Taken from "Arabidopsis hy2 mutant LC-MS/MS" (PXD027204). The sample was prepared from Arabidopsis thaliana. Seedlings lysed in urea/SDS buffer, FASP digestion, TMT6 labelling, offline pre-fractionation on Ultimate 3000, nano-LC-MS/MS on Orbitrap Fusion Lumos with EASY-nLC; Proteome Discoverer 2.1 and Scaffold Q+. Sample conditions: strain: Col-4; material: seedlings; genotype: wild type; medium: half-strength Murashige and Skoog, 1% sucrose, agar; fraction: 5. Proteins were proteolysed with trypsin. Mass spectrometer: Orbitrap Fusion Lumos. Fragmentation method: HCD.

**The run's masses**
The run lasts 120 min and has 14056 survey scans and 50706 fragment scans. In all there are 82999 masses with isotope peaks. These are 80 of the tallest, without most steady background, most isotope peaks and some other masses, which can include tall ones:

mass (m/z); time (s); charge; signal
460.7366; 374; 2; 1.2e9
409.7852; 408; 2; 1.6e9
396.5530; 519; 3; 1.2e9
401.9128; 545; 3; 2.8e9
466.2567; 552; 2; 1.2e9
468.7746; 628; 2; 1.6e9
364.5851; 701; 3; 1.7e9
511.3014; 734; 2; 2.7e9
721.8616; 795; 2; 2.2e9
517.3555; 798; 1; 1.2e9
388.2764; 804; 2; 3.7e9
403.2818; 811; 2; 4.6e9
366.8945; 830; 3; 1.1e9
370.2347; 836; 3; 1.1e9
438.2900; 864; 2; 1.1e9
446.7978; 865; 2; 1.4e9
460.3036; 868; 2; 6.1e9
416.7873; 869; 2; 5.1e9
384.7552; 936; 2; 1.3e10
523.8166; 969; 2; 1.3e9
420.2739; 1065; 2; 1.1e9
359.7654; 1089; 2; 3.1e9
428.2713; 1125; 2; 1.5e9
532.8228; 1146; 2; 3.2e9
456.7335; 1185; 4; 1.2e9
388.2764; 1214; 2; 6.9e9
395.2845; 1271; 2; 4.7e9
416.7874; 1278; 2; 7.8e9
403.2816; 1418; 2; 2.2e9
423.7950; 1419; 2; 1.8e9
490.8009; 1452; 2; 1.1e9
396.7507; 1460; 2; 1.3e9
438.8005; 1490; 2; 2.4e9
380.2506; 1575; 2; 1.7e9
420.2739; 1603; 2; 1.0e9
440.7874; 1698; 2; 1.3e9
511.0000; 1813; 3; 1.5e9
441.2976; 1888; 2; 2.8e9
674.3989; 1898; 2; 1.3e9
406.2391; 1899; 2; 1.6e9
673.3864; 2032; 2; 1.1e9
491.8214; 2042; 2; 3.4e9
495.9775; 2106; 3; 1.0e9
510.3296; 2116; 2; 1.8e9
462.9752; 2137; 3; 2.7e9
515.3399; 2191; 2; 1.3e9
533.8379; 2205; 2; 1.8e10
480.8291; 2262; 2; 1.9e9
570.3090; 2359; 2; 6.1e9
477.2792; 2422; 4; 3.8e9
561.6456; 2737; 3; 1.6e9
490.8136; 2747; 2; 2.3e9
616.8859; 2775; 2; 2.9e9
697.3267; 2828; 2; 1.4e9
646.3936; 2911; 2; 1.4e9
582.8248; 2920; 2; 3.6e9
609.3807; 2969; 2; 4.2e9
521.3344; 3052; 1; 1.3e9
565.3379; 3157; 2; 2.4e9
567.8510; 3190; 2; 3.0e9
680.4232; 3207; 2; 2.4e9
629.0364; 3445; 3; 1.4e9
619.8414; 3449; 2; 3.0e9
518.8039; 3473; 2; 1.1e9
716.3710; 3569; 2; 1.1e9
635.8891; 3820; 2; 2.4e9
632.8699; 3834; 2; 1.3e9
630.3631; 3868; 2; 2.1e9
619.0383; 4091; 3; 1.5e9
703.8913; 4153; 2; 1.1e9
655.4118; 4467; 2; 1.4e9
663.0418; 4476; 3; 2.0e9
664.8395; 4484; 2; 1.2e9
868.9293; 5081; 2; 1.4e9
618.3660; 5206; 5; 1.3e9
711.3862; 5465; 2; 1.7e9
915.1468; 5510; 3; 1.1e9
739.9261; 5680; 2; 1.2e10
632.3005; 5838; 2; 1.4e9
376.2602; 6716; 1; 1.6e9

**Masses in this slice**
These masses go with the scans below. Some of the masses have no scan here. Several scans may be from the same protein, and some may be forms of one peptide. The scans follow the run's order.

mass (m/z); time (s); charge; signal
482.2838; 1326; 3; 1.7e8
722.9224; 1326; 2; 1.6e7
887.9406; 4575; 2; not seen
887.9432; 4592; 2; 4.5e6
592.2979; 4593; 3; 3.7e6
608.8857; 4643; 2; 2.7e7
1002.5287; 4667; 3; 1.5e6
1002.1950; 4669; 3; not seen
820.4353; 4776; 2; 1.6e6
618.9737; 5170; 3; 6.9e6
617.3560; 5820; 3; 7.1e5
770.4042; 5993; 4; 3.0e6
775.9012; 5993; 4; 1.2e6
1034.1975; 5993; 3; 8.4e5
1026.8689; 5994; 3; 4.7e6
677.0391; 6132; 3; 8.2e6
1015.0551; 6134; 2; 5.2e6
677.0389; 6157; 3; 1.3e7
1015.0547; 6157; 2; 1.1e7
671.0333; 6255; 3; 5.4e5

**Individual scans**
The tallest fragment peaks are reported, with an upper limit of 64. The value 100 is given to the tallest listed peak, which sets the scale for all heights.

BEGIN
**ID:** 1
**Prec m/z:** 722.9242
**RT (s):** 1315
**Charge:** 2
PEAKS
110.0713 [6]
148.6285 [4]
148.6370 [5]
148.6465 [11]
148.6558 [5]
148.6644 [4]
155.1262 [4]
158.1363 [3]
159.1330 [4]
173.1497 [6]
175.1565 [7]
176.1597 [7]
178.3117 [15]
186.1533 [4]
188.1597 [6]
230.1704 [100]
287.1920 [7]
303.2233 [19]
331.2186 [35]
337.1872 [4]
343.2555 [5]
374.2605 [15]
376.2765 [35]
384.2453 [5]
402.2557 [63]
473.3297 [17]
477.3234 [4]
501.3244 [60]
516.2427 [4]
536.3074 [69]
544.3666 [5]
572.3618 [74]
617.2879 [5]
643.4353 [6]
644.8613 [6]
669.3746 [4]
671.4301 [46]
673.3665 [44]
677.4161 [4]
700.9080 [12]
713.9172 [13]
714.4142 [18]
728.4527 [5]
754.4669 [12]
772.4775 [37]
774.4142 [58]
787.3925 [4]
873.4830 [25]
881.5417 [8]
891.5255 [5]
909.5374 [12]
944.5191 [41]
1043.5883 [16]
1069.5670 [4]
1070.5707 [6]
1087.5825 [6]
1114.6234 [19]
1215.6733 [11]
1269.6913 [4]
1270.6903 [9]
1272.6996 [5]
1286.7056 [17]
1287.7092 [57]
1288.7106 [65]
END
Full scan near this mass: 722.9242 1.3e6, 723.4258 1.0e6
Best match: [TMT6plex]-TAVAVTHC[Carbamidomethyl]K[TMT6plex]
Confidence: very high
From: Small ribosomal subunit protein uS9z (RPS16A, Q9SK22) (or a close relative)
Annotation:
y1 376.2765
y2 536.3074
y3 673.3665
y4 774.4142
y5 873.4830
y6 944.5191
y7 1043.5883
y8 1114.6234
b1 331.2186
b2 402.2557
b3 501.3244
b4 572.3618
b5 671.4301
b6 772.4775
b7 909.5374
b8 1069.5670
b2-H2O 384.2453
b6-H2O 754.4669
b7-H2O 891.5255
a1 303.2233
a2 374.2605
a3 473.3297
a4 544.3666
a5 643.4353
a7 881.5417
prec-H2O++ 713.9172
prec-NH3++ 714.4142
Imm-H 110.0713
cleaved tag 230.1704
b8 13C 1070.5707

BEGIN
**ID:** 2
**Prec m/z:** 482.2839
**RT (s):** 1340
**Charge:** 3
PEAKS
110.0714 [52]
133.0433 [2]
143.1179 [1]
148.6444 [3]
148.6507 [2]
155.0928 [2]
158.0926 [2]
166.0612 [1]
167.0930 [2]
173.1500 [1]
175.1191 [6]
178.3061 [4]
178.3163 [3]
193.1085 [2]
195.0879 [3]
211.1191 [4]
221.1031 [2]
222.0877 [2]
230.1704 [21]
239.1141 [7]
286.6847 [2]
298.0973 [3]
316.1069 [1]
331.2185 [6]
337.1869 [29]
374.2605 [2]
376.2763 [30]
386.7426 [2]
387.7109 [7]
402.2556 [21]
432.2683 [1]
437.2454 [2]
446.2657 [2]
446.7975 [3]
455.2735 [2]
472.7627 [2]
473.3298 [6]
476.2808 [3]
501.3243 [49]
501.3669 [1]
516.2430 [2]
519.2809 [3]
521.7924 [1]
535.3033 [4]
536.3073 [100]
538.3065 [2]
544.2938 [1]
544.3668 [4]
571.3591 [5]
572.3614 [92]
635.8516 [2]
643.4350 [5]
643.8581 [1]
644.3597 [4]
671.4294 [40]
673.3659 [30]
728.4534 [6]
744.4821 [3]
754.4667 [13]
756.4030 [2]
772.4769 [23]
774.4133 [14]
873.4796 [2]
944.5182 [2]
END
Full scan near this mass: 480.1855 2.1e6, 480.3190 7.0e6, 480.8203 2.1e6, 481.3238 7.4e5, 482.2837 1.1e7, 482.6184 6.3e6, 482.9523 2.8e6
Same neutral mass as scan 1, in a different charge state and at about the same time. Recurring here: scan 1's b5, b6, y1, y2, y3, y4, y5 and y6.
Best match: [TMT6plex]-TAVAVTHC[Carbamidomethyl]K[TMT6plex]
Confidence: very high
From: Small ribosomal subunit protein uS9z (RPS16A, Q9SK22) (or a close relative)
Annotation:
y1 376.2763
y2 536.3073
y3 673.3659
y3++ 337.1869
y4 774.4133
y4++ 387.7109
y5 873.4796
y5++ 437.2454
y6 944.5182
y6++ 472.7627
b1 331.2185
b2 402.2556
b3 501.3243
b4 572.3614
b5 671.4294
b6 772.4769
b7++ 455.2735
y2-NH3 519.2809
y4-H2O 756.4030
b6-H2O 754.4667
b7-H2O++ 446.2657
a2 374.2605
a3 473.3298
a4 544.3668
a5 643.4350
a6 744.4821
prec-H2O+++ 476.2808
TH-CO internal 211.1191
TH-H2O internal 221.1031
TH internal 239.1141
HC[Carbamidomethyl] internal 298.0973
Imm-H 110.0714
Imm-C(cam) 133.0433
cleaved tag 230.1704

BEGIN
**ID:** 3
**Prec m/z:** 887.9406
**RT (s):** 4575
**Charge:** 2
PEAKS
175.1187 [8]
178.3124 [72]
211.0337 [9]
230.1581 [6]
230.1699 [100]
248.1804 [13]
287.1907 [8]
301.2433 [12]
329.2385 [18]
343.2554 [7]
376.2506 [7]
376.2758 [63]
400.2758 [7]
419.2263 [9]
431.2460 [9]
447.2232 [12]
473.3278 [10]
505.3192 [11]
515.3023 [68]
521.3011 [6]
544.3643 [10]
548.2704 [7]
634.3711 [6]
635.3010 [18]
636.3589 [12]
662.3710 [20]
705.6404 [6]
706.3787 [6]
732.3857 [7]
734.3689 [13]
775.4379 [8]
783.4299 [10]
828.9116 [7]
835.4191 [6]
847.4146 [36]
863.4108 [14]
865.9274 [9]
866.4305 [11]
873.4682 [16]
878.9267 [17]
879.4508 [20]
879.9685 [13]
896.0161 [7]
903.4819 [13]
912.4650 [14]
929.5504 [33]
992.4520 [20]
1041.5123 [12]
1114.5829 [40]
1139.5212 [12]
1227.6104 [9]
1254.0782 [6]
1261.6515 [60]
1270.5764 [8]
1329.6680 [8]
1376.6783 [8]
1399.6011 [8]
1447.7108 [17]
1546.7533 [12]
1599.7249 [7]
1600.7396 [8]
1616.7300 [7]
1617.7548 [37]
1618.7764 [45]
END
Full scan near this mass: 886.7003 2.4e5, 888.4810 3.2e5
Best match: [TMT6plex]-GC[Carbamidomethyl]TSVEEFMEK[TMT6plex]
Confidence: very high
From: Bifunctional aspartokinase/homoserine dehydrogenase 2, chloroplastic (AKHSDH2, O81852)
Annotation:
y1 376.2758
y2 505.3192
y3 636.3589
y4 783.4299
y5 912.4650
y6 1041.5123
y8 1227.6104
b1 287.1907
b2 447.2232
b3 548.2704
b4 635.3010
b5 734.3689
b6 863.4108
b7 992.4520
b8 1139.5212
b9 1270.5764
b10 1399.6011
a2 419.2263
a5 706.3787
a6 835.4191
prec-H2O++ 878.9267
cleaved tag 230.1699

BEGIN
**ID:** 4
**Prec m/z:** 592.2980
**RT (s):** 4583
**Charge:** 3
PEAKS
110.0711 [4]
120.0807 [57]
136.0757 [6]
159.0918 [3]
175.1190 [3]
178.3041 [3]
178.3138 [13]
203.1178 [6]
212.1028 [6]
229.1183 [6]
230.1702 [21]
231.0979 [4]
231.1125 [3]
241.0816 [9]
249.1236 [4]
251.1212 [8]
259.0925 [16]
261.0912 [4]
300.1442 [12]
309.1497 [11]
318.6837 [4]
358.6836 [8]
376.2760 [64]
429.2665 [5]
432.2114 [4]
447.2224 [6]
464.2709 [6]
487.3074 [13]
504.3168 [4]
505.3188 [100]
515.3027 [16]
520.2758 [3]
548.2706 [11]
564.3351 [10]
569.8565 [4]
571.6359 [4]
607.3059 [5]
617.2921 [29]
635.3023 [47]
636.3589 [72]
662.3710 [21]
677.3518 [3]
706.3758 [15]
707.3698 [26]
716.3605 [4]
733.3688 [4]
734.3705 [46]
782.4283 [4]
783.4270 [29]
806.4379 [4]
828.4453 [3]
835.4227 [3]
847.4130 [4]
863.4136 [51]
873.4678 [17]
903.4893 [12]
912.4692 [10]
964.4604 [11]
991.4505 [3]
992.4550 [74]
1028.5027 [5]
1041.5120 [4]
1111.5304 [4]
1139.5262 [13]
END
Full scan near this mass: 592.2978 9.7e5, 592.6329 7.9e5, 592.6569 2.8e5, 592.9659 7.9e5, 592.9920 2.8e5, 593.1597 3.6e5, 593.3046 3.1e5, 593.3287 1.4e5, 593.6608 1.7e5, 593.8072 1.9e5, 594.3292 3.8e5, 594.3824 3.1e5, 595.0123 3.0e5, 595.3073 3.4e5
Same neutral mass as scan 3, in a different charge state and at about the same time. The peaks in common include scan 3's b7, b8, y1, y2, y3, y4, y5 and y6.
Best match: [TMT6plex]-GC[Carbamidomethyl]TSVEEFMEK[TMT6plex]
Confidence: very high
From: Bifunctional aspartokinase/homoserine dehydrogenase 2, chloroplastic (AKHSDH2, O81852)
Annotation:
y1 376.2760
y2 505.3188
y3 636.3589
y3++ 318.6837
y4 783.4270
y5 912.4692
y6 1041.5120
b2 447.2224
b3 548.2706
b4 635.3023
b5 734.3705
b6 863.4136
b7 992.4550
b8 1139.5262
y2-H2O 487.3074
b4-H2O 617.2921
b5-H2O 716.3605
a3 520.2758
a4 607.3059
a5 706.3758
a6 835.4227
a7 964.4604
a8 1111.5304
VE internal 229.1183
EE-CO internal 231.0979
EE-H2O internal 241.0816
EE internal 259.0925
ME internal 261.0912
Imm-F 120.0807
cleaved tag 230.1702

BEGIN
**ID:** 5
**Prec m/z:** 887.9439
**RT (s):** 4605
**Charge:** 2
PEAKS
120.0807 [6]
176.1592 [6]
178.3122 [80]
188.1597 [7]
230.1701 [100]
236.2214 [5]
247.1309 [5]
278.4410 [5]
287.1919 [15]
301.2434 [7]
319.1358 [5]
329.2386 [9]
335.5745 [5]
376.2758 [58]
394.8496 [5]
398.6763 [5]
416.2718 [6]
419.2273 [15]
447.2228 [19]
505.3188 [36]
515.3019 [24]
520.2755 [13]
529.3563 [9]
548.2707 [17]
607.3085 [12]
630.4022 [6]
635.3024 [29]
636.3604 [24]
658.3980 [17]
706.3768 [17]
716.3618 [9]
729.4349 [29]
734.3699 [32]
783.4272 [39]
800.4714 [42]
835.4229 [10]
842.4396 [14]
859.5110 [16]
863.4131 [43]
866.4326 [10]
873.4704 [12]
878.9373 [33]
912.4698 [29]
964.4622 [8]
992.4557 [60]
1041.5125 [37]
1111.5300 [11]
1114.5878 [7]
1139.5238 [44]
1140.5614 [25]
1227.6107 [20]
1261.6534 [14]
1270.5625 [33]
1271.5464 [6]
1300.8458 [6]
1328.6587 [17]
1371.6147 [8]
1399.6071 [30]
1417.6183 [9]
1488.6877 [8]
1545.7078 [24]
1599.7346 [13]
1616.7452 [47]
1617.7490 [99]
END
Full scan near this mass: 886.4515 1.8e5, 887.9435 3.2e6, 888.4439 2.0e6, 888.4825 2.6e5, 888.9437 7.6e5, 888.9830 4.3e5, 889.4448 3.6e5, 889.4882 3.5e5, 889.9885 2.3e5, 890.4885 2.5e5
The same neutral mass as scan 4, in a different charge state and at about the same time. Shared peaks include that scan's b7, b8, y1, y2, y3, y4, y5 and y6.
Best match: [TMT6plex]-GC[Carbamidomethyl]TSVEEFMEK[TMT6plex]
Confidence: very high
From: Bifunctional aspartokinase/homoserine dehydrogenase 2, chloroplastic (AKHSDH2, O81852)
Annotation:
y1 376.2758
y2 505.3188
y3 636.3604
y4 783.4272
y5 912.4698
y6 1041.5125
y8 1227.6107
y9 1328.6587
y10 1488.6877
b1 287.1919
b2 447.2228
b3 548.2707
b4 635.3024
b5 734.3699
b6 863.4131
b7 992.4557
b8 1139.5238
b9 1270.5625
b10 1399.6071
b5-H2O 716.3618
a2 419.2273
a3 520.2755
a4 607.3085
a5 706.3768
a6 835.4229
a7 964.4622
a8 1111.5300
a10 1371.6147
prec-H2O++ 878.9373
Imm-F 120.0807
cleaved tag 230.1701
Likely co-fragmented peptide: [TMT6plex]-VADFPNPVASSISSR [z=2] - b3 515.3019, b6 873.4704, y11 1114.5878, y12 1261.6534

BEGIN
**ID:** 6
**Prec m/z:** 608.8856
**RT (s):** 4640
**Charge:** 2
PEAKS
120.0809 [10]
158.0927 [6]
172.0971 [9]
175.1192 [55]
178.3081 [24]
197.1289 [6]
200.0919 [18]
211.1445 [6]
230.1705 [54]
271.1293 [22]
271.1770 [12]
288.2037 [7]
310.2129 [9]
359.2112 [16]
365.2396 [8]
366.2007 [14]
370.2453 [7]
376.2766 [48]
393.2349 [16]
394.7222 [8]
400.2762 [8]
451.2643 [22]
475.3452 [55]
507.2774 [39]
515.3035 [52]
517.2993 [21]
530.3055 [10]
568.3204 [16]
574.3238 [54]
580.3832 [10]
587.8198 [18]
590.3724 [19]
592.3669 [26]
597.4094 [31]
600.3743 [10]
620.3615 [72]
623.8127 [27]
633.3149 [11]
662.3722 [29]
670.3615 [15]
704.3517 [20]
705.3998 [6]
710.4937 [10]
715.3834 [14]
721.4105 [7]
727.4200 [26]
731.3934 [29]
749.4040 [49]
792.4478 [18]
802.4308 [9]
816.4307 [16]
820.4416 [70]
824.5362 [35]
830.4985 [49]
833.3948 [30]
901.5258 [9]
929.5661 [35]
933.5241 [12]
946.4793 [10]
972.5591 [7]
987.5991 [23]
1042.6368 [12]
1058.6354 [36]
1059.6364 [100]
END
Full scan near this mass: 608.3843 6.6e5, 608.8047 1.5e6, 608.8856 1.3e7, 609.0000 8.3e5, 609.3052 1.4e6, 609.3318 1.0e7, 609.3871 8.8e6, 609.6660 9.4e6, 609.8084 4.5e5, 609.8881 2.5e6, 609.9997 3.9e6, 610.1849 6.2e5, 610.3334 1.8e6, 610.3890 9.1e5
Best match: [TMT6plex]-YNIPIVIR
Confidence: very high
From: Bifunctional aspartokinase/homoserine dehydrogenase 2, chloroplastic (AKHSDH2, O81852)
Annotation:
y1 175.1192
y2 288.2037
y5 597.4094
y6 710.4937
y7 824.5362
b1 393.2349
b2 507.2774
b3 620.3615
b5 830.4985
b6 929.5661
y1-NH3 158.0927
y2-NH3 271.1770
y3-NH3 370.2453
y5-NH3 580.3832
a1 365.2396
a3 592.3669
prec-NH3++ 600.3743
PIV internal 310.2129
cleaved tag 230.1705

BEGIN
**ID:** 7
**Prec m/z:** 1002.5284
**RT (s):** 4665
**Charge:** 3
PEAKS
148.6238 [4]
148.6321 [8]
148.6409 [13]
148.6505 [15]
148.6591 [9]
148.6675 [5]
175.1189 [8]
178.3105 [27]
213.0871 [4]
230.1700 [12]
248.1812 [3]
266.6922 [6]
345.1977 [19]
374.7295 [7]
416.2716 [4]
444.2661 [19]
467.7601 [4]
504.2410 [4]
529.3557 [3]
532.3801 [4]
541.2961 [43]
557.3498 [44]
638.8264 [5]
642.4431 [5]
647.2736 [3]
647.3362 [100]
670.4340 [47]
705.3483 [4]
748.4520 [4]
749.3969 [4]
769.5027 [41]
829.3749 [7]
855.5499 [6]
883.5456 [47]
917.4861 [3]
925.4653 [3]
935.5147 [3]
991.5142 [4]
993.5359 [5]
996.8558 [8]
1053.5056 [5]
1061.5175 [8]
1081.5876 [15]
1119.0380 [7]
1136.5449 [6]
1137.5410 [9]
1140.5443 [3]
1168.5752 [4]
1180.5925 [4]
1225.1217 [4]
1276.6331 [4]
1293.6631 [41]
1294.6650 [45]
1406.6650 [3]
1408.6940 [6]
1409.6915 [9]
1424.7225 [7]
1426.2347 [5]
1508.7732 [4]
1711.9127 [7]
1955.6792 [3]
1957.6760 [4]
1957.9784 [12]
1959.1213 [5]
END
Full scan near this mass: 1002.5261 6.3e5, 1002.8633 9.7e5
Best match: [TMT6plex]-DVLIVNPTSSNQVDPDFGESEK[TMT6plex]R as its M+1 isotope
Confidence: very high
From: Bifunctional aspartokinase/homoserine dehydrogenase 2, chloroplastic (AKHSDH2, O81852)
Annotation:
y1 175.1189
y2 532.3801
y2++ 266.6922
y4 748.4520
y4++ 374.7295
y6++ 467.7601
y7 1081.5876
y7++ 541.2961
y9 1293.6631
y9++ 647.3362
y10 1408.6940
y17++ 1061.5175
b1 345.1977
b2 444.2661
b3 557.3498
b4 670.4340
b5 769.5027
b6 883.5456
b14 1711.9127
y6-NH3 917.4861
y9-NH3 1276.6331
y9-NH3++ 638.8264
a2 416.2716
a3 529.3557
a4 642.4431
a6 855.5499
DP internal 213.0871
cleaved tag 230.1700
y9 13C 1294.6650
y10 13C 1409.6915

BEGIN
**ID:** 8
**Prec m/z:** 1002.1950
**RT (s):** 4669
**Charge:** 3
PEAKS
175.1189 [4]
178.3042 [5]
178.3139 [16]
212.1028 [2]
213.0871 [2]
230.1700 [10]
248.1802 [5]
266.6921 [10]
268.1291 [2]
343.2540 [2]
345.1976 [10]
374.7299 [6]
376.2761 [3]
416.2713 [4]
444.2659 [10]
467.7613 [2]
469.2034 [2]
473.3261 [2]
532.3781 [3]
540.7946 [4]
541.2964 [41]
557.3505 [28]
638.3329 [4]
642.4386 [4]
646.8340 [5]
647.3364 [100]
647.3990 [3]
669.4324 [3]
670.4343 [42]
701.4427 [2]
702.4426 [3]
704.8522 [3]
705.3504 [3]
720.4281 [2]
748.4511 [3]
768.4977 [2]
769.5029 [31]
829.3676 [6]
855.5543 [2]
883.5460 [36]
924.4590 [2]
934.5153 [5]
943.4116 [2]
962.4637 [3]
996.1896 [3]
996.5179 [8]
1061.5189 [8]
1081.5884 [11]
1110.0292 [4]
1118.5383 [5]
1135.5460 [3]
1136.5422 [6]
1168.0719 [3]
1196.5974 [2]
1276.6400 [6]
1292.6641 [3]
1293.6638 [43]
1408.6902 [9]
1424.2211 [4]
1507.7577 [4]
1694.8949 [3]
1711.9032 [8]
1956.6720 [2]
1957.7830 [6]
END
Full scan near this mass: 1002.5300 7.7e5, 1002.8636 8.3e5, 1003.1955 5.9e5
Best match: [TMT6plex]-DVLIVNPTSSNQVDPDFGESEK[TMT6plex]R
Confidence: very high
From: Bifunctional aspartokinase/homoserine dehydrogenase 2, chloroplastic (AKHSDH2, O81852)
Annotation:
y1 175.1189
y2 532.3781
y2++ 266.6921
y4 748.4511
y4++ 374.7299
y6 934.5153
y6++ 467.7613
y7 1081.5884
y7++ 541.2964
y9 1293.6638
y9++ 647.3364
y10 1408.6902
y10++ 704.8522
y11 1507.7577
y15++ 962.4637
y17++ 1061.5189
y18++ 1118.5383
y19++ 1168.0719
b1 345.1976
b2 444.2659
b3 557.3505
b4 670.4343
b5 769.5029
b6 883.5460
b14 1711.9032
y9-NH3 1276.6400
y9-H2O++ 638.3329
y18-NH3++ 1110.0292
b14-NH3 1694.8949
a2 416.2713
a4 642.4386
a6 855.5543
prec-H2O+++ 996.1896
prec-NH3+++ 996.5179
NP internal 212.1028
DP internal 213.0871
cleaved tag 230.1700
y10++ 13C 705.3504

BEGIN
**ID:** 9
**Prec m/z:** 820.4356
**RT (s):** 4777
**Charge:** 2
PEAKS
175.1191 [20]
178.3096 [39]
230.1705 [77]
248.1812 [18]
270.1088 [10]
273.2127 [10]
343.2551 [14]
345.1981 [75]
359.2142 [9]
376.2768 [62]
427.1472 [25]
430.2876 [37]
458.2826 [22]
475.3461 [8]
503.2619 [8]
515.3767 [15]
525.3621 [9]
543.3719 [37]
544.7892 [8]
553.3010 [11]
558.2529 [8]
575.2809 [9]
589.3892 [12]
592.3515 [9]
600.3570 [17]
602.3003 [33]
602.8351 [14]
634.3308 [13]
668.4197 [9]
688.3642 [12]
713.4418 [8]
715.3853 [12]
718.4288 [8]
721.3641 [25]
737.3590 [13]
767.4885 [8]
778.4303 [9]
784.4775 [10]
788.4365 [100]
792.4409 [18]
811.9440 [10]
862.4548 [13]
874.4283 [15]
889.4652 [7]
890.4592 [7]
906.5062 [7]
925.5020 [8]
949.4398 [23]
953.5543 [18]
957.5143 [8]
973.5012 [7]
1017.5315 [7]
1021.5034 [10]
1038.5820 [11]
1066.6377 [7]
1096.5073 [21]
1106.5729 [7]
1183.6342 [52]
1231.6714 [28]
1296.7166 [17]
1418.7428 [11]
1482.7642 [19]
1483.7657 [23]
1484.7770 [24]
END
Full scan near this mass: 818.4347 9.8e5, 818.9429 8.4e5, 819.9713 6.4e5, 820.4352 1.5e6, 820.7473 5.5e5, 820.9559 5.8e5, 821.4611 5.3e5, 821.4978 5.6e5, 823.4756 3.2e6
Best match: [TMT6plex]-EQDIFWTDK[TMT6plex]
Confidence: moderate
From: SIN-like family protein (At5g49530, Q9FGZ3), if the peptide is right
Annotation:
y1 376.2768
y3 592.3515
y4 778.4303
y5 925.5020
y6 1038.5820
b1 359.2142
b3 602.3003
b4 715.3853
b5 862.4548
cleaved tag 230.1705

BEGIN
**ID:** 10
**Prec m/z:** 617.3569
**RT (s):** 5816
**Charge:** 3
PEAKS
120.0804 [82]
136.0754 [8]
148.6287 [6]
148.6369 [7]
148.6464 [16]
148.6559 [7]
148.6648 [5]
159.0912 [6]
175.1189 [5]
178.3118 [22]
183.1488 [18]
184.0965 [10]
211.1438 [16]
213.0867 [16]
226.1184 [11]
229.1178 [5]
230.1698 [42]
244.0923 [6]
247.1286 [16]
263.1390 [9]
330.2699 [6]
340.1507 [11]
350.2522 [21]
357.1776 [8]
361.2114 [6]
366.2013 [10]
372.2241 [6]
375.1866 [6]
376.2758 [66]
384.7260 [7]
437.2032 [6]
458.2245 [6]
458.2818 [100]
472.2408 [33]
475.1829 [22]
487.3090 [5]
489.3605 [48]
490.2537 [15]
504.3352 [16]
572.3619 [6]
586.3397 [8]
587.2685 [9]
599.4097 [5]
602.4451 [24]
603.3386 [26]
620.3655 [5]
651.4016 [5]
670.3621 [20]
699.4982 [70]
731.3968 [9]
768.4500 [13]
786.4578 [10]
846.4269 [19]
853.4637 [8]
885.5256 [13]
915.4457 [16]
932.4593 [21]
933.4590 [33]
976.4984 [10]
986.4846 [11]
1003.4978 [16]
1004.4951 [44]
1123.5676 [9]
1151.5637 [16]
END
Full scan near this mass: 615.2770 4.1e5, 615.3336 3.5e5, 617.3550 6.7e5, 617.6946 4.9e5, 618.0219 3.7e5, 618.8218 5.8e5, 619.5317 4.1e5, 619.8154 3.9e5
Best match: [TMT6plex]-MELQDSAFPLLK[TMT6plex]
Confidence: very high
From: Malate dehydrogenase 3, cytoplasmic (MDH3, Q9FJU0)
Annotation:
y1 376.2758
y2 489.3605
y3 602.4451
y4 699.4982
y4++ 350.2522
b1 361.2114
b2 490.2537
b3 603.3386
b4 731.3968
b5 846.4269
b6 933.4590
b7 1004.4951
b8 1151.5637
b2-H2O 472.2408
b6-H2O 915.4457
b7-H2O 986.4846
a7 976.4984
a8 1123.5676
PL-CO internal 183.1488
PL internal 211.1438
QD internal 244.0923
LQD internal 357.1776
Imm-F 120.0804
cleaved tag 230.1698

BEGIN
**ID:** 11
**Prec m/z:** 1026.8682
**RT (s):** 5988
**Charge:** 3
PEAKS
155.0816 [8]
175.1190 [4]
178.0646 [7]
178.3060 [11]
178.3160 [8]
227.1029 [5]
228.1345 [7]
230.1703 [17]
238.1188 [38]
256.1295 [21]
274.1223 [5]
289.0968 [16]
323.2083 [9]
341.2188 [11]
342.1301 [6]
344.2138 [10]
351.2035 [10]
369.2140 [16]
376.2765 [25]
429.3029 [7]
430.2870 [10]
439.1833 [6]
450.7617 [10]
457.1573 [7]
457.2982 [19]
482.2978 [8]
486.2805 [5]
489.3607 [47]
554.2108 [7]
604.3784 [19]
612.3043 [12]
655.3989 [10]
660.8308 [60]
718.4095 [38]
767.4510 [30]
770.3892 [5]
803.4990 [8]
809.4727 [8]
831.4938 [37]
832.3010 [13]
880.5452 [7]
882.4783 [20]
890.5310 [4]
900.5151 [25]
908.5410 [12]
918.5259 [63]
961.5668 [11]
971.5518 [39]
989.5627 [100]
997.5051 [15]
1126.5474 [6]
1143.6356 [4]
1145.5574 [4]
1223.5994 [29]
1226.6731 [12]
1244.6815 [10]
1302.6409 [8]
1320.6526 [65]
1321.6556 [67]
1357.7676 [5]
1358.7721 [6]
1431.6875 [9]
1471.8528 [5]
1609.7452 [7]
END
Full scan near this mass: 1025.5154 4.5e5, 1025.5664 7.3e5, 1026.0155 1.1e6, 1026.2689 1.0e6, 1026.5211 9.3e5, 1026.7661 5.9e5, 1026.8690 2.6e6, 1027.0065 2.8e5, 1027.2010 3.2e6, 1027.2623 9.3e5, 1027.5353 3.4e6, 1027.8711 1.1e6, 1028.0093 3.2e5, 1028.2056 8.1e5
Best match: [TMT6plex]-NIFNLSAPGTIIC[Carbamidomethyl]QPPEDDYDLK[TMT6plex]
Confidence: very high
From: Bifunctional aspartokinase/homoserine dehydrogenase 2, chloroplastic (AKHSDH2, O81852)
Annotation:
y1 376.2765
y2 489.3607
y4 767.4510
y5 882.4783
y6 997.5051
y7 1126.5474
y8 1223.5994
y8++ 612.3043
y9 1320.6526
y9++ 660.8308
b1 344.2138
b2 457.2982
b4 718.4095
b5 831.4938
b6 918.5259
b7 989.5627
b9 1143.6356
b10 1244.6815
b11 1357.7676
y9-H2O 1302.6409
y10-NH3 1431.6875
b6-H2O 900.5151
b7-H2O 971.5518
b10-H2O 1226.6731
a2 429.3029
a5 803.4990
a6 890.5310
a7 961.5668
PG internal 155.0816
PE internal 227.1029
NL internal 228.1345
SAP-H2O internal 238.1188
SAP internal 256.1295
IC[Carbamidomethyl] internal 274.1223
C[Carbamidomethyl]Q internal 289.0968
PED internal 342.1301
LSAP internal 369.2140
PPED internal 439.1833
PEDD internal 457.1573
PGTII internal 482.2978
PPEDD internal 554.2108
cleaved tag 230.1703
y9 13C 1321.6556
b11 13C 1358.7721

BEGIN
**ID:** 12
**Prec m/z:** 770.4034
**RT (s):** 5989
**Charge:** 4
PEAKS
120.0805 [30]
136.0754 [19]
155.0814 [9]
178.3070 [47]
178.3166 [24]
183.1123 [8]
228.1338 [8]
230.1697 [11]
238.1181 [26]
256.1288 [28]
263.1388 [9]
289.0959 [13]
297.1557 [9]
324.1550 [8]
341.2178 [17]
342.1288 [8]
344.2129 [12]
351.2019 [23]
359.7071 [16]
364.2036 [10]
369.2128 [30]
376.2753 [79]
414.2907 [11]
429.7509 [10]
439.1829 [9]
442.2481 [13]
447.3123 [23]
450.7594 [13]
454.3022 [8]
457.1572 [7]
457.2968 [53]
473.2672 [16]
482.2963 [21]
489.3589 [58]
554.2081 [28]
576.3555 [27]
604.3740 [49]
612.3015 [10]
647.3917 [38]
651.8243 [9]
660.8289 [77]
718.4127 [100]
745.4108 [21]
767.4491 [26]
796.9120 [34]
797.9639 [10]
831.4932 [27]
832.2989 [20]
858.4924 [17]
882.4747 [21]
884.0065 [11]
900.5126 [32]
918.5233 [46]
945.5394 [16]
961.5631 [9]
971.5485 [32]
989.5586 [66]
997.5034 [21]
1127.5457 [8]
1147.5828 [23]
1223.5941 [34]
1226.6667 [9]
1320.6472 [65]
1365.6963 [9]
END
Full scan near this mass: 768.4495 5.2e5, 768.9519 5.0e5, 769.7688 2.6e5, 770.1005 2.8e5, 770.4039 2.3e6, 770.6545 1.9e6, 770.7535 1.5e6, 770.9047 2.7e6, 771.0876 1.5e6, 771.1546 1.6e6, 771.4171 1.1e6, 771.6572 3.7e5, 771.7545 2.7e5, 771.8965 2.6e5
The same neutral mass as scan 11, in a different charge state and at about the same time. The peaks in common include that scan's y2, y4, y5, y6, y8, y8++, y9 and y9++.
Best match: [TMT6plex]-NIFNLSAPGTIIC[Carbamidomethyl]QPPEDDYDLK[TMT6plex]
Confidence: very high
From: Bifunctional aspartokinase/homoserine dehydrogenase 2, chloroplastic (AKHSDH2, O81852)
Annotation:
y1 376.2753
y2 489.3589
y4 767.4491
y5 882.4747
y6 997.5034
y8 1223.5941
y8++ 612.3015
y9 1320.6472
y9++ 660.8289
b1 344.2129
b2 457.2968
b4 718.4127
b5 831.4932
b6 918.5233
b7 989.5586
y9-H2O++ 651.8243
b6-H2O 900.5126
b7-H2O 971.5485
b10-H2O 1226.6667
a7 961.5631
PG internal 155.0814
NL internal 228.1338
SAP-H2O internal 238.1181
SAP internal 256.1288
C[Carbamidomethyl]Q internal 289.0959
PPE internal 324.1550
PED internal 342.1288
LSAP internal 369.2128
PPED internal 439.1829
PEDD internal 457.1572
PGTII internal 482.2963
PPEDD internal 554.2081
Imm-F 120.0805
Imm-Y 136.0754
cleaved tag 230.1697
Likely co-fragmented peptide: [TMT6plex]-IAPSM[Oxidation]LSSDFANLAAEAK[TMT6plex] [z=3] - b2 414.2907, y2 447.3123, y3 576.3555, y4 647.3917, b5 745.4108, b6 858.4924, b9 1147.5828, b11 1365.6963

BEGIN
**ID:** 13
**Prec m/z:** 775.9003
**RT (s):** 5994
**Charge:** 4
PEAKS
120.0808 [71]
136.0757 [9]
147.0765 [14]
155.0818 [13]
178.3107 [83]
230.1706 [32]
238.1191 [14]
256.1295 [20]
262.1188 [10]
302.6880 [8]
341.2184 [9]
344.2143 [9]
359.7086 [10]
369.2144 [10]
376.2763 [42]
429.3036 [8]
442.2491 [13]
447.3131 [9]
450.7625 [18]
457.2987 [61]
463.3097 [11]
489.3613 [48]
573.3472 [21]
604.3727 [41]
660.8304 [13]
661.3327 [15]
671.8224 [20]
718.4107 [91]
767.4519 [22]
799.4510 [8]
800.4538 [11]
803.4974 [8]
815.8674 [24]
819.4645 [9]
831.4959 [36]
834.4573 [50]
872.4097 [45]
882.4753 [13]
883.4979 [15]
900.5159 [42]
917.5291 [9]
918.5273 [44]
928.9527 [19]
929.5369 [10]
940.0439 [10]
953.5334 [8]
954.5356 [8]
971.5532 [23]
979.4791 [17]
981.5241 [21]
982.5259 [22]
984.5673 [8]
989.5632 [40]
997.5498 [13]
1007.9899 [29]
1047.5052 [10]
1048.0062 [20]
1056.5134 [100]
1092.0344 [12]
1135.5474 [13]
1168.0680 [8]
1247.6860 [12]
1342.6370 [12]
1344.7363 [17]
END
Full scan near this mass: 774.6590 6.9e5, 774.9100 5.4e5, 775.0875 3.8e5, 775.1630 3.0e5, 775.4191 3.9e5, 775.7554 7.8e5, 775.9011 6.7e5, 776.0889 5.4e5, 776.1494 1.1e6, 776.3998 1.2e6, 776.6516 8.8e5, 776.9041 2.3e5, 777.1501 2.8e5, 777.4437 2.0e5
Relative to scan 12, this peptide measures about 21.99 Da heavier. Recurring here: scan 12's b4, b5, b6, b7, y1, y2, y4 and y5. Moved by the same mass, divided by the ion's charge: that scan's y9 to 1342.6370, y9++ to 671.8224.
Best match: [TMT6plex]-NIFNLSAPGTIIC[Carbamidomethyl]QPPEDDYDLK[TMT6plex] with a sodium ion in place of a proton (+21.982 Da) (unlocalised)
Confidence: high
From: Bifunctional aspartokinase/homoserine dehydrogenase 2, chloroplastic (AKHSDH2, O81852)
Annotation:
y1 376.2763
y2 489.3613
y4 767.4519
y5 882.4753
y9 1342.6370
y9++ 671.8224
y11++ 815.8674
y12++ 872.4097
y13++ 928.9527
y14++ 979.4791
y15++ 1007.9899
y16++ 1056.5134
y17++ 1092.0344
y18++ 1135.5474
b1 344.2143
b2 457.2987
b3 604.3727
b4 718.4107
b5 831.4959
b6 918.5273
b7 989.5632
y16-H2O++ 1047.5052
y16-NH3++ 1048.0062
b6-H2O 900.5159
b7-H2O 971.5532
a2 429.3036
a5 803.4974
PG internal 155.0818
SAP-H2O internal 238.1191
SAP internal 256.1295
FN internal 262.1188
LSAP internal 369.2144
Imm-F 120.0808
Imm-Y 136.0757
cleaved tag 230.1706

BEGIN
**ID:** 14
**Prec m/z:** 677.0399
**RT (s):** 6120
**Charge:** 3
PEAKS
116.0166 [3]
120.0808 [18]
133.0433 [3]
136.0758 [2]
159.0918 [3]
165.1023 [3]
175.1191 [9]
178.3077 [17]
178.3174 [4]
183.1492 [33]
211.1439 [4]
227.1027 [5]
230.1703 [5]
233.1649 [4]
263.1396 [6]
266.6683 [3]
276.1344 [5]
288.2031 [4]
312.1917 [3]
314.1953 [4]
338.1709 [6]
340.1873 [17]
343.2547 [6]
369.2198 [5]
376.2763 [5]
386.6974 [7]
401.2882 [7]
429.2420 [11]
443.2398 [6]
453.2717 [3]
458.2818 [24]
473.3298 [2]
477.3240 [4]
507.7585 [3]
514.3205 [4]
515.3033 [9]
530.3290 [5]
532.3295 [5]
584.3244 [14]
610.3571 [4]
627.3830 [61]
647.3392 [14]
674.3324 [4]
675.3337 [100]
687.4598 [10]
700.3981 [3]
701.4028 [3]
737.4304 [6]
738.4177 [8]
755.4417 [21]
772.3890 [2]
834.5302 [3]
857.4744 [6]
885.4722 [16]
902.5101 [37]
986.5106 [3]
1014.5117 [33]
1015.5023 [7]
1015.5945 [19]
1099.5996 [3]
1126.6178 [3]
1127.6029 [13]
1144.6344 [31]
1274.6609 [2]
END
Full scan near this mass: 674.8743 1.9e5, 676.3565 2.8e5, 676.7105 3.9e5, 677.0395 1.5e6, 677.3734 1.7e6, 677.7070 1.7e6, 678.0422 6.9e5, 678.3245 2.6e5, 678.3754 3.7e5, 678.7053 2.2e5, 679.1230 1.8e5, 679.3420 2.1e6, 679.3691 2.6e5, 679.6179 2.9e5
Best match: [TMT6plex]-LN[Deamidated]GC[Carbamidomethyl]PIELFQPEILR
Confidence: very high
From: Small ribosomal subunit protein uS9z (RPS16A, Q9SK22) (or a close relative)
Annotation:
y1 175.1191
y2 288.2031
y3 401.2882
y4 530.3290
y5 627.3830
y5++ 314.1953
y6 755.4417
y7 902.5101
y8 1015.5945
y9 1144.6344
b1 343.2547
b2 458.2818
b3 515.3033
b4 675.3337
b5 772.3890
b6 885.4722
b7 1014.5117
b8 1127.6029
b9 1274.6609
y5-NH3 610.3571
y6-H2O 737.4304
y6-NH3 738.4177
y6-H2O++ 369.2198
y9-H2O 1126.6178
a4 647.3392
a6 857.4744
a8 1099.5996
PI-CO internal 183.1492
PI internal 211.1439
PE internal 227.1027
FQ internal 276.1344
PIE internal 340.1873
PIEL internal 453.2717
Imm-F 120.0808
Imm-C(cam) 133.0433
cleaved tag 230.1703

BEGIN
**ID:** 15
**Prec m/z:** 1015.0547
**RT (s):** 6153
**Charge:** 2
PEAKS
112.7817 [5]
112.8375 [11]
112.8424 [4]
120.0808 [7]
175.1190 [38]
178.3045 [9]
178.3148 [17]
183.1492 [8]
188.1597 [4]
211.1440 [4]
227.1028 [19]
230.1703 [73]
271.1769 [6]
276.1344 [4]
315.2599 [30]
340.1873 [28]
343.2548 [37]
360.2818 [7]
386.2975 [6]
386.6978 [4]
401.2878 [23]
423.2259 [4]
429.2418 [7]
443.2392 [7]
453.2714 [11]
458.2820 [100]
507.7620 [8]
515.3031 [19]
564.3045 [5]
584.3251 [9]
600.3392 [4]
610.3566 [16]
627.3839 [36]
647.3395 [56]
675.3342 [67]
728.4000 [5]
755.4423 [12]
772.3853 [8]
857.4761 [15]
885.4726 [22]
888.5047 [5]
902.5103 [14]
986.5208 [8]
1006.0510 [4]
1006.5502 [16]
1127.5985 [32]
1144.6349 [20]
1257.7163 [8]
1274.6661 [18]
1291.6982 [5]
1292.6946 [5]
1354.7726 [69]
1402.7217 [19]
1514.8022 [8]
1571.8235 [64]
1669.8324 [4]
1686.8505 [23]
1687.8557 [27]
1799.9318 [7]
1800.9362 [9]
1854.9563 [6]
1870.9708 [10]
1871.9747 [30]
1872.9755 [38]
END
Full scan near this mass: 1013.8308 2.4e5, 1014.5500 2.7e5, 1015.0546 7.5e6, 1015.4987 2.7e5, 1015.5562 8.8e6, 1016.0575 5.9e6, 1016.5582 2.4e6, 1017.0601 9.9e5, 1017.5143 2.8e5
The same neutral mass as scan 14, in a different charge state. The peaks in common include that scan's b8, b9, y1, y3, y5, y6, y7 and y9.
Best match: [TMT6plex]-LN[Deamidated]GC[Carbamidomethyl]PIELFQPEILR
Confidence: very high
From: Small ribosomal subunit protein uS9z (RPS16A, Q9SK22) (or a close relative)
Annotation:
y1 175.1190
y3 401.2878
y5 627.3839
y6 755.4423
y7 902.5103
y9 1144.6349
y10 1257.7163
y11 1354.7726
y12 1514.8022
y13 1571.8235
y14 1686.8505
b1 343.2548
b2 458.2820
b3 515.3031
b4 675.3342
b5 772.3853
b6 885.4726
b8 1127.5985
b9 1274.6661
b10 1402.7217
y2-NH3 271.1769
y5-NH3 610.3566
y9-NH3++ 564.3045
y14-NH3 1669.8324
a1 315.2599
a4 647.3395
a6 857.4761
prec-H2O++ 1006.0510
PI-CO internal 183.1492
PI internal 211.1440
PE internal 227.1028
FQ internal 276.1344
PIE internal 340.1873
PIEL internal 453.2714
PIELF internal 600.3392
PIELFQ internal 728.4000
Imm-F 120.0808
cleaved tag 230.1703
y14 13C 1687.8557

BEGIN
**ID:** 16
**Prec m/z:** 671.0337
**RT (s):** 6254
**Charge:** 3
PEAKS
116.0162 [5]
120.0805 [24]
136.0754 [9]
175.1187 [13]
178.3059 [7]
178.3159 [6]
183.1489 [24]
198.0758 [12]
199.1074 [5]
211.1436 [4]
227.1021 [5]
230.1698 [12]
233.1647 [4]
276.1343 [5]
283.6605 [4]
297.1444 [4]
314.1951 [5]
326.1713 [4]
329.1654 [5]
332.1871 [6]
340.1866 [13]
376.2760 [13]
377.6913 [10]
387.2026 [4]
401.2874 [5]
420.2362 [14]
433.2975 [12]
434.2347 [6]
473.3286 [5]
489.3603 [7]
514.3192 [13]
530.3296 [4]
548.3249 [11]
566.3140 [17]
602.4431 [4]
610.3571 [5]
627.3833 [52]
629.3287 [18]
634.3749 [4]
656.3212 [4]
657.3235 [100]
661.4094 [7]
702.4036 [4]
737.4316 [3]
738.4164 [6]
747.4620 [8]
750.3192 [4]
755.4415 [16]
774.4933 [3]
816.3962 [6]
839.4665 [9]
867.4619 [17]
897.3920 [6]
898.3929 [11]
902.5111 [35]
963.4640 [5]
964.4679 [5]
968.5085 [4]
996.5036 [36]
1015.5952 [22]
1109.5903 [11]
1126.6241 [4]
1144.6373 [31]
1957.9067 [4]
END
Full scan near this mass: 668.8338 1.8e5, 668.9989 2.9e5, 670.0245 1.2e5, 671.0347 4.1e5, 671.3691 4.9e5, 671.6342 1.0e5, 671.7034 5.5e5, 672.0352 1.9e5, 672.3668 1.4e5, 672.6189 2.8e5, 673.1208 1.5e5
Against scan 15, the neutral mass is about 18.02 Da lighter. Shared peaks include that scan's y1, y3, y5, y6, y7 and y9. Shifted by that mass: scan 15's b4 to 657.3235, b6 to 867.4619, b8 to 1109.5903.
Best match: [TMT6plex]-LN[Ammonia-loss]GC[Carbamidomethyl]PIELFQPEILR
Confidence: moderate
From: Small ribosomal subunit protein uS9z (RPS16A, Q9SK22) (or a close relative), if the peptide is right
Annotation:
y1 175.1187
y3 401.2874
y4 530.3296
y5 627.3833
y5++ 314.1951
y6 755.4415
y7 902.5111
y8 1015.5952
y9 1144.6373
b4 657.3235
b6 867.4619
b7 996.5036
b8 1109.5903
y5-NH3 610.3571
y6-H2O 737.4316
y6-NH3 738.4164
y9-H2O 1126.6241
a4 629.3287
a6 839.4665
a7 968.5085
PI-CO internal 183.1489
PE-CO internal 199.1074
PI internal 211.1436
PE internal 227.1021
FQ internal 276.1343
PIE internal 340.1866
Imm-F 120.0805
cleaved tag 230.1698

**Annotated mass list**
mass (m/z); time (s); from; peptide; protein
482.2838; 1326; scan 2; [TMT6plex]-TAVAVTHC[Carbamidomethyl]K[TMT6plex]; RPS16A (or a close relative)
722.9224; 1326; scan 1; [TMT6plex]-TAVAVTHC[Carbamidomethyl]K[TMT6plex]; RPS16A (or a close relative)
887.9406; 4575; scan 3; [TMT6plex]-GC[Carbamidomethyl]TSVEEFMEK[TMT6plex]; AKHSDH2
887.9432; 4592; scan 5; [TMT6plex]-GC[Carbamidomethyl]TSVEEFMEK[TMT6plex]; AKHSDH2
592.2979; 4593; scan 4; [TMT6plex]-GC[Carbamidomethyl]TSVEEFMEK[TMT6plex]; AKHSDH2
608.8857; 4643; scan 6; [TMT6plex]-YNIPIVIR; AKHSDH2
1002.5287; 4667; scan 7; [TMT6plex]-DVLIVNPTSSNQVDPDFGESEK[TMT6plex]R as its M+1 isotope; AKHSDH2
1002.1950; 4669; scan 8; [TMT6plex]-DVLIVNPTSSNQVDPDFGESEK[TMT6plex]R; AKHSDH2
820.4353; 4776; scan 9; [TMT6plex]-EQDIFWTDK[TMT6plex] (uncertain); SIN-like family protein (Q9FGZ3), if the peptide is right
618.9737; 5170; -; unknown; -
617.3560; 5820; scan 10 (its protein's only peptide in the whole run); [TMT6plex]-MELQDSAFPLLK[TMT6plex]; MDH3 (rests on one peptide)
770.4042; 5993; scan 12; [TMT6plex]-NIFNLSAPGTIIC[Carbamidomethyl]QPPEDDYDLK[TMT6plex]; AKHSDH2
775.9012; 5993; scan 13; [TMT6plex]-NIFNLSAPGTIIC[Carbamidomethyl]QPPEDDYDLK[TMT6plex] and a sodium ion in place of a proton (+21.982 Da), position not fixed by the fragments; AKHSDH2
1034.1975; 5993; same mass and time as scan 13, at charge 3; [TMT6plex]-NIFNLSAPGTIIC[Carbamidomethyl]QPPEDDYDLK[TMT6plex] plus a sodium ion in place of a proton (+21.982 Da), site not determined; AKHSDH2
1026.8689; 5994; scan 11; [TMT6plex]-NIFNLSAPGTIIC[Carbamidomethyl]QPPEDDYDLK[TMT6plex]; AKHSDH2
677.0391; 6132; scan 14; [TMT6plex]-LN[Deamidated]GC[Carbamidomethyl]PIELFQPEILR; RPS16A (or a close relative)
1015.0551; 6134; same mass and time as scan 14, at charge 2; [TMT6plex]-LN[Deamidated]GC[Carbamidomethyl]PIELFQPEILR; RPS16A (or a close relative)
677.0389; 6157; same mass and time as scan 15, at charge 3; [TMT6plex]-LN[Deamidated]GC[Carbamidomethyl]PIELFQPEILR; RPS16A (or a close relative)
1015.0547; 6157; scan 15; [TMT6plex]-LN[Deamidated]GC[Carbamidomethyl]PIELFQPEILR; RPS16A (or a close relative)
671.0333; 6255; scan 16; [TMT6plex]-LN[Ammonia-loss]GC[Carbamidomethyl]PIELFQPEILR (uncertain); RPS16A (or a close relative), if the peptide is right

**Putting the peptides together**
- Scans 1, 2, 14 and 15: 2 peptides of Small ribosomal subunit protein uS9z (RPS16A, Q9SK22). These scans cover residues 18-26 and 34-48 of its 146 residues. Each could also come from a close relative. Scan 16 may belong here too.
- Scans 3, 4, 5, 6, 7, 8, 11, 12 and 13: 4 peptides of Bifunctional aspartokinase/homoserine dehydrogenase 2, chloroplastic (AKHSDH2, O81852). These scans cover residues 237-259, 363-393 and 805-815 of its 916 residues.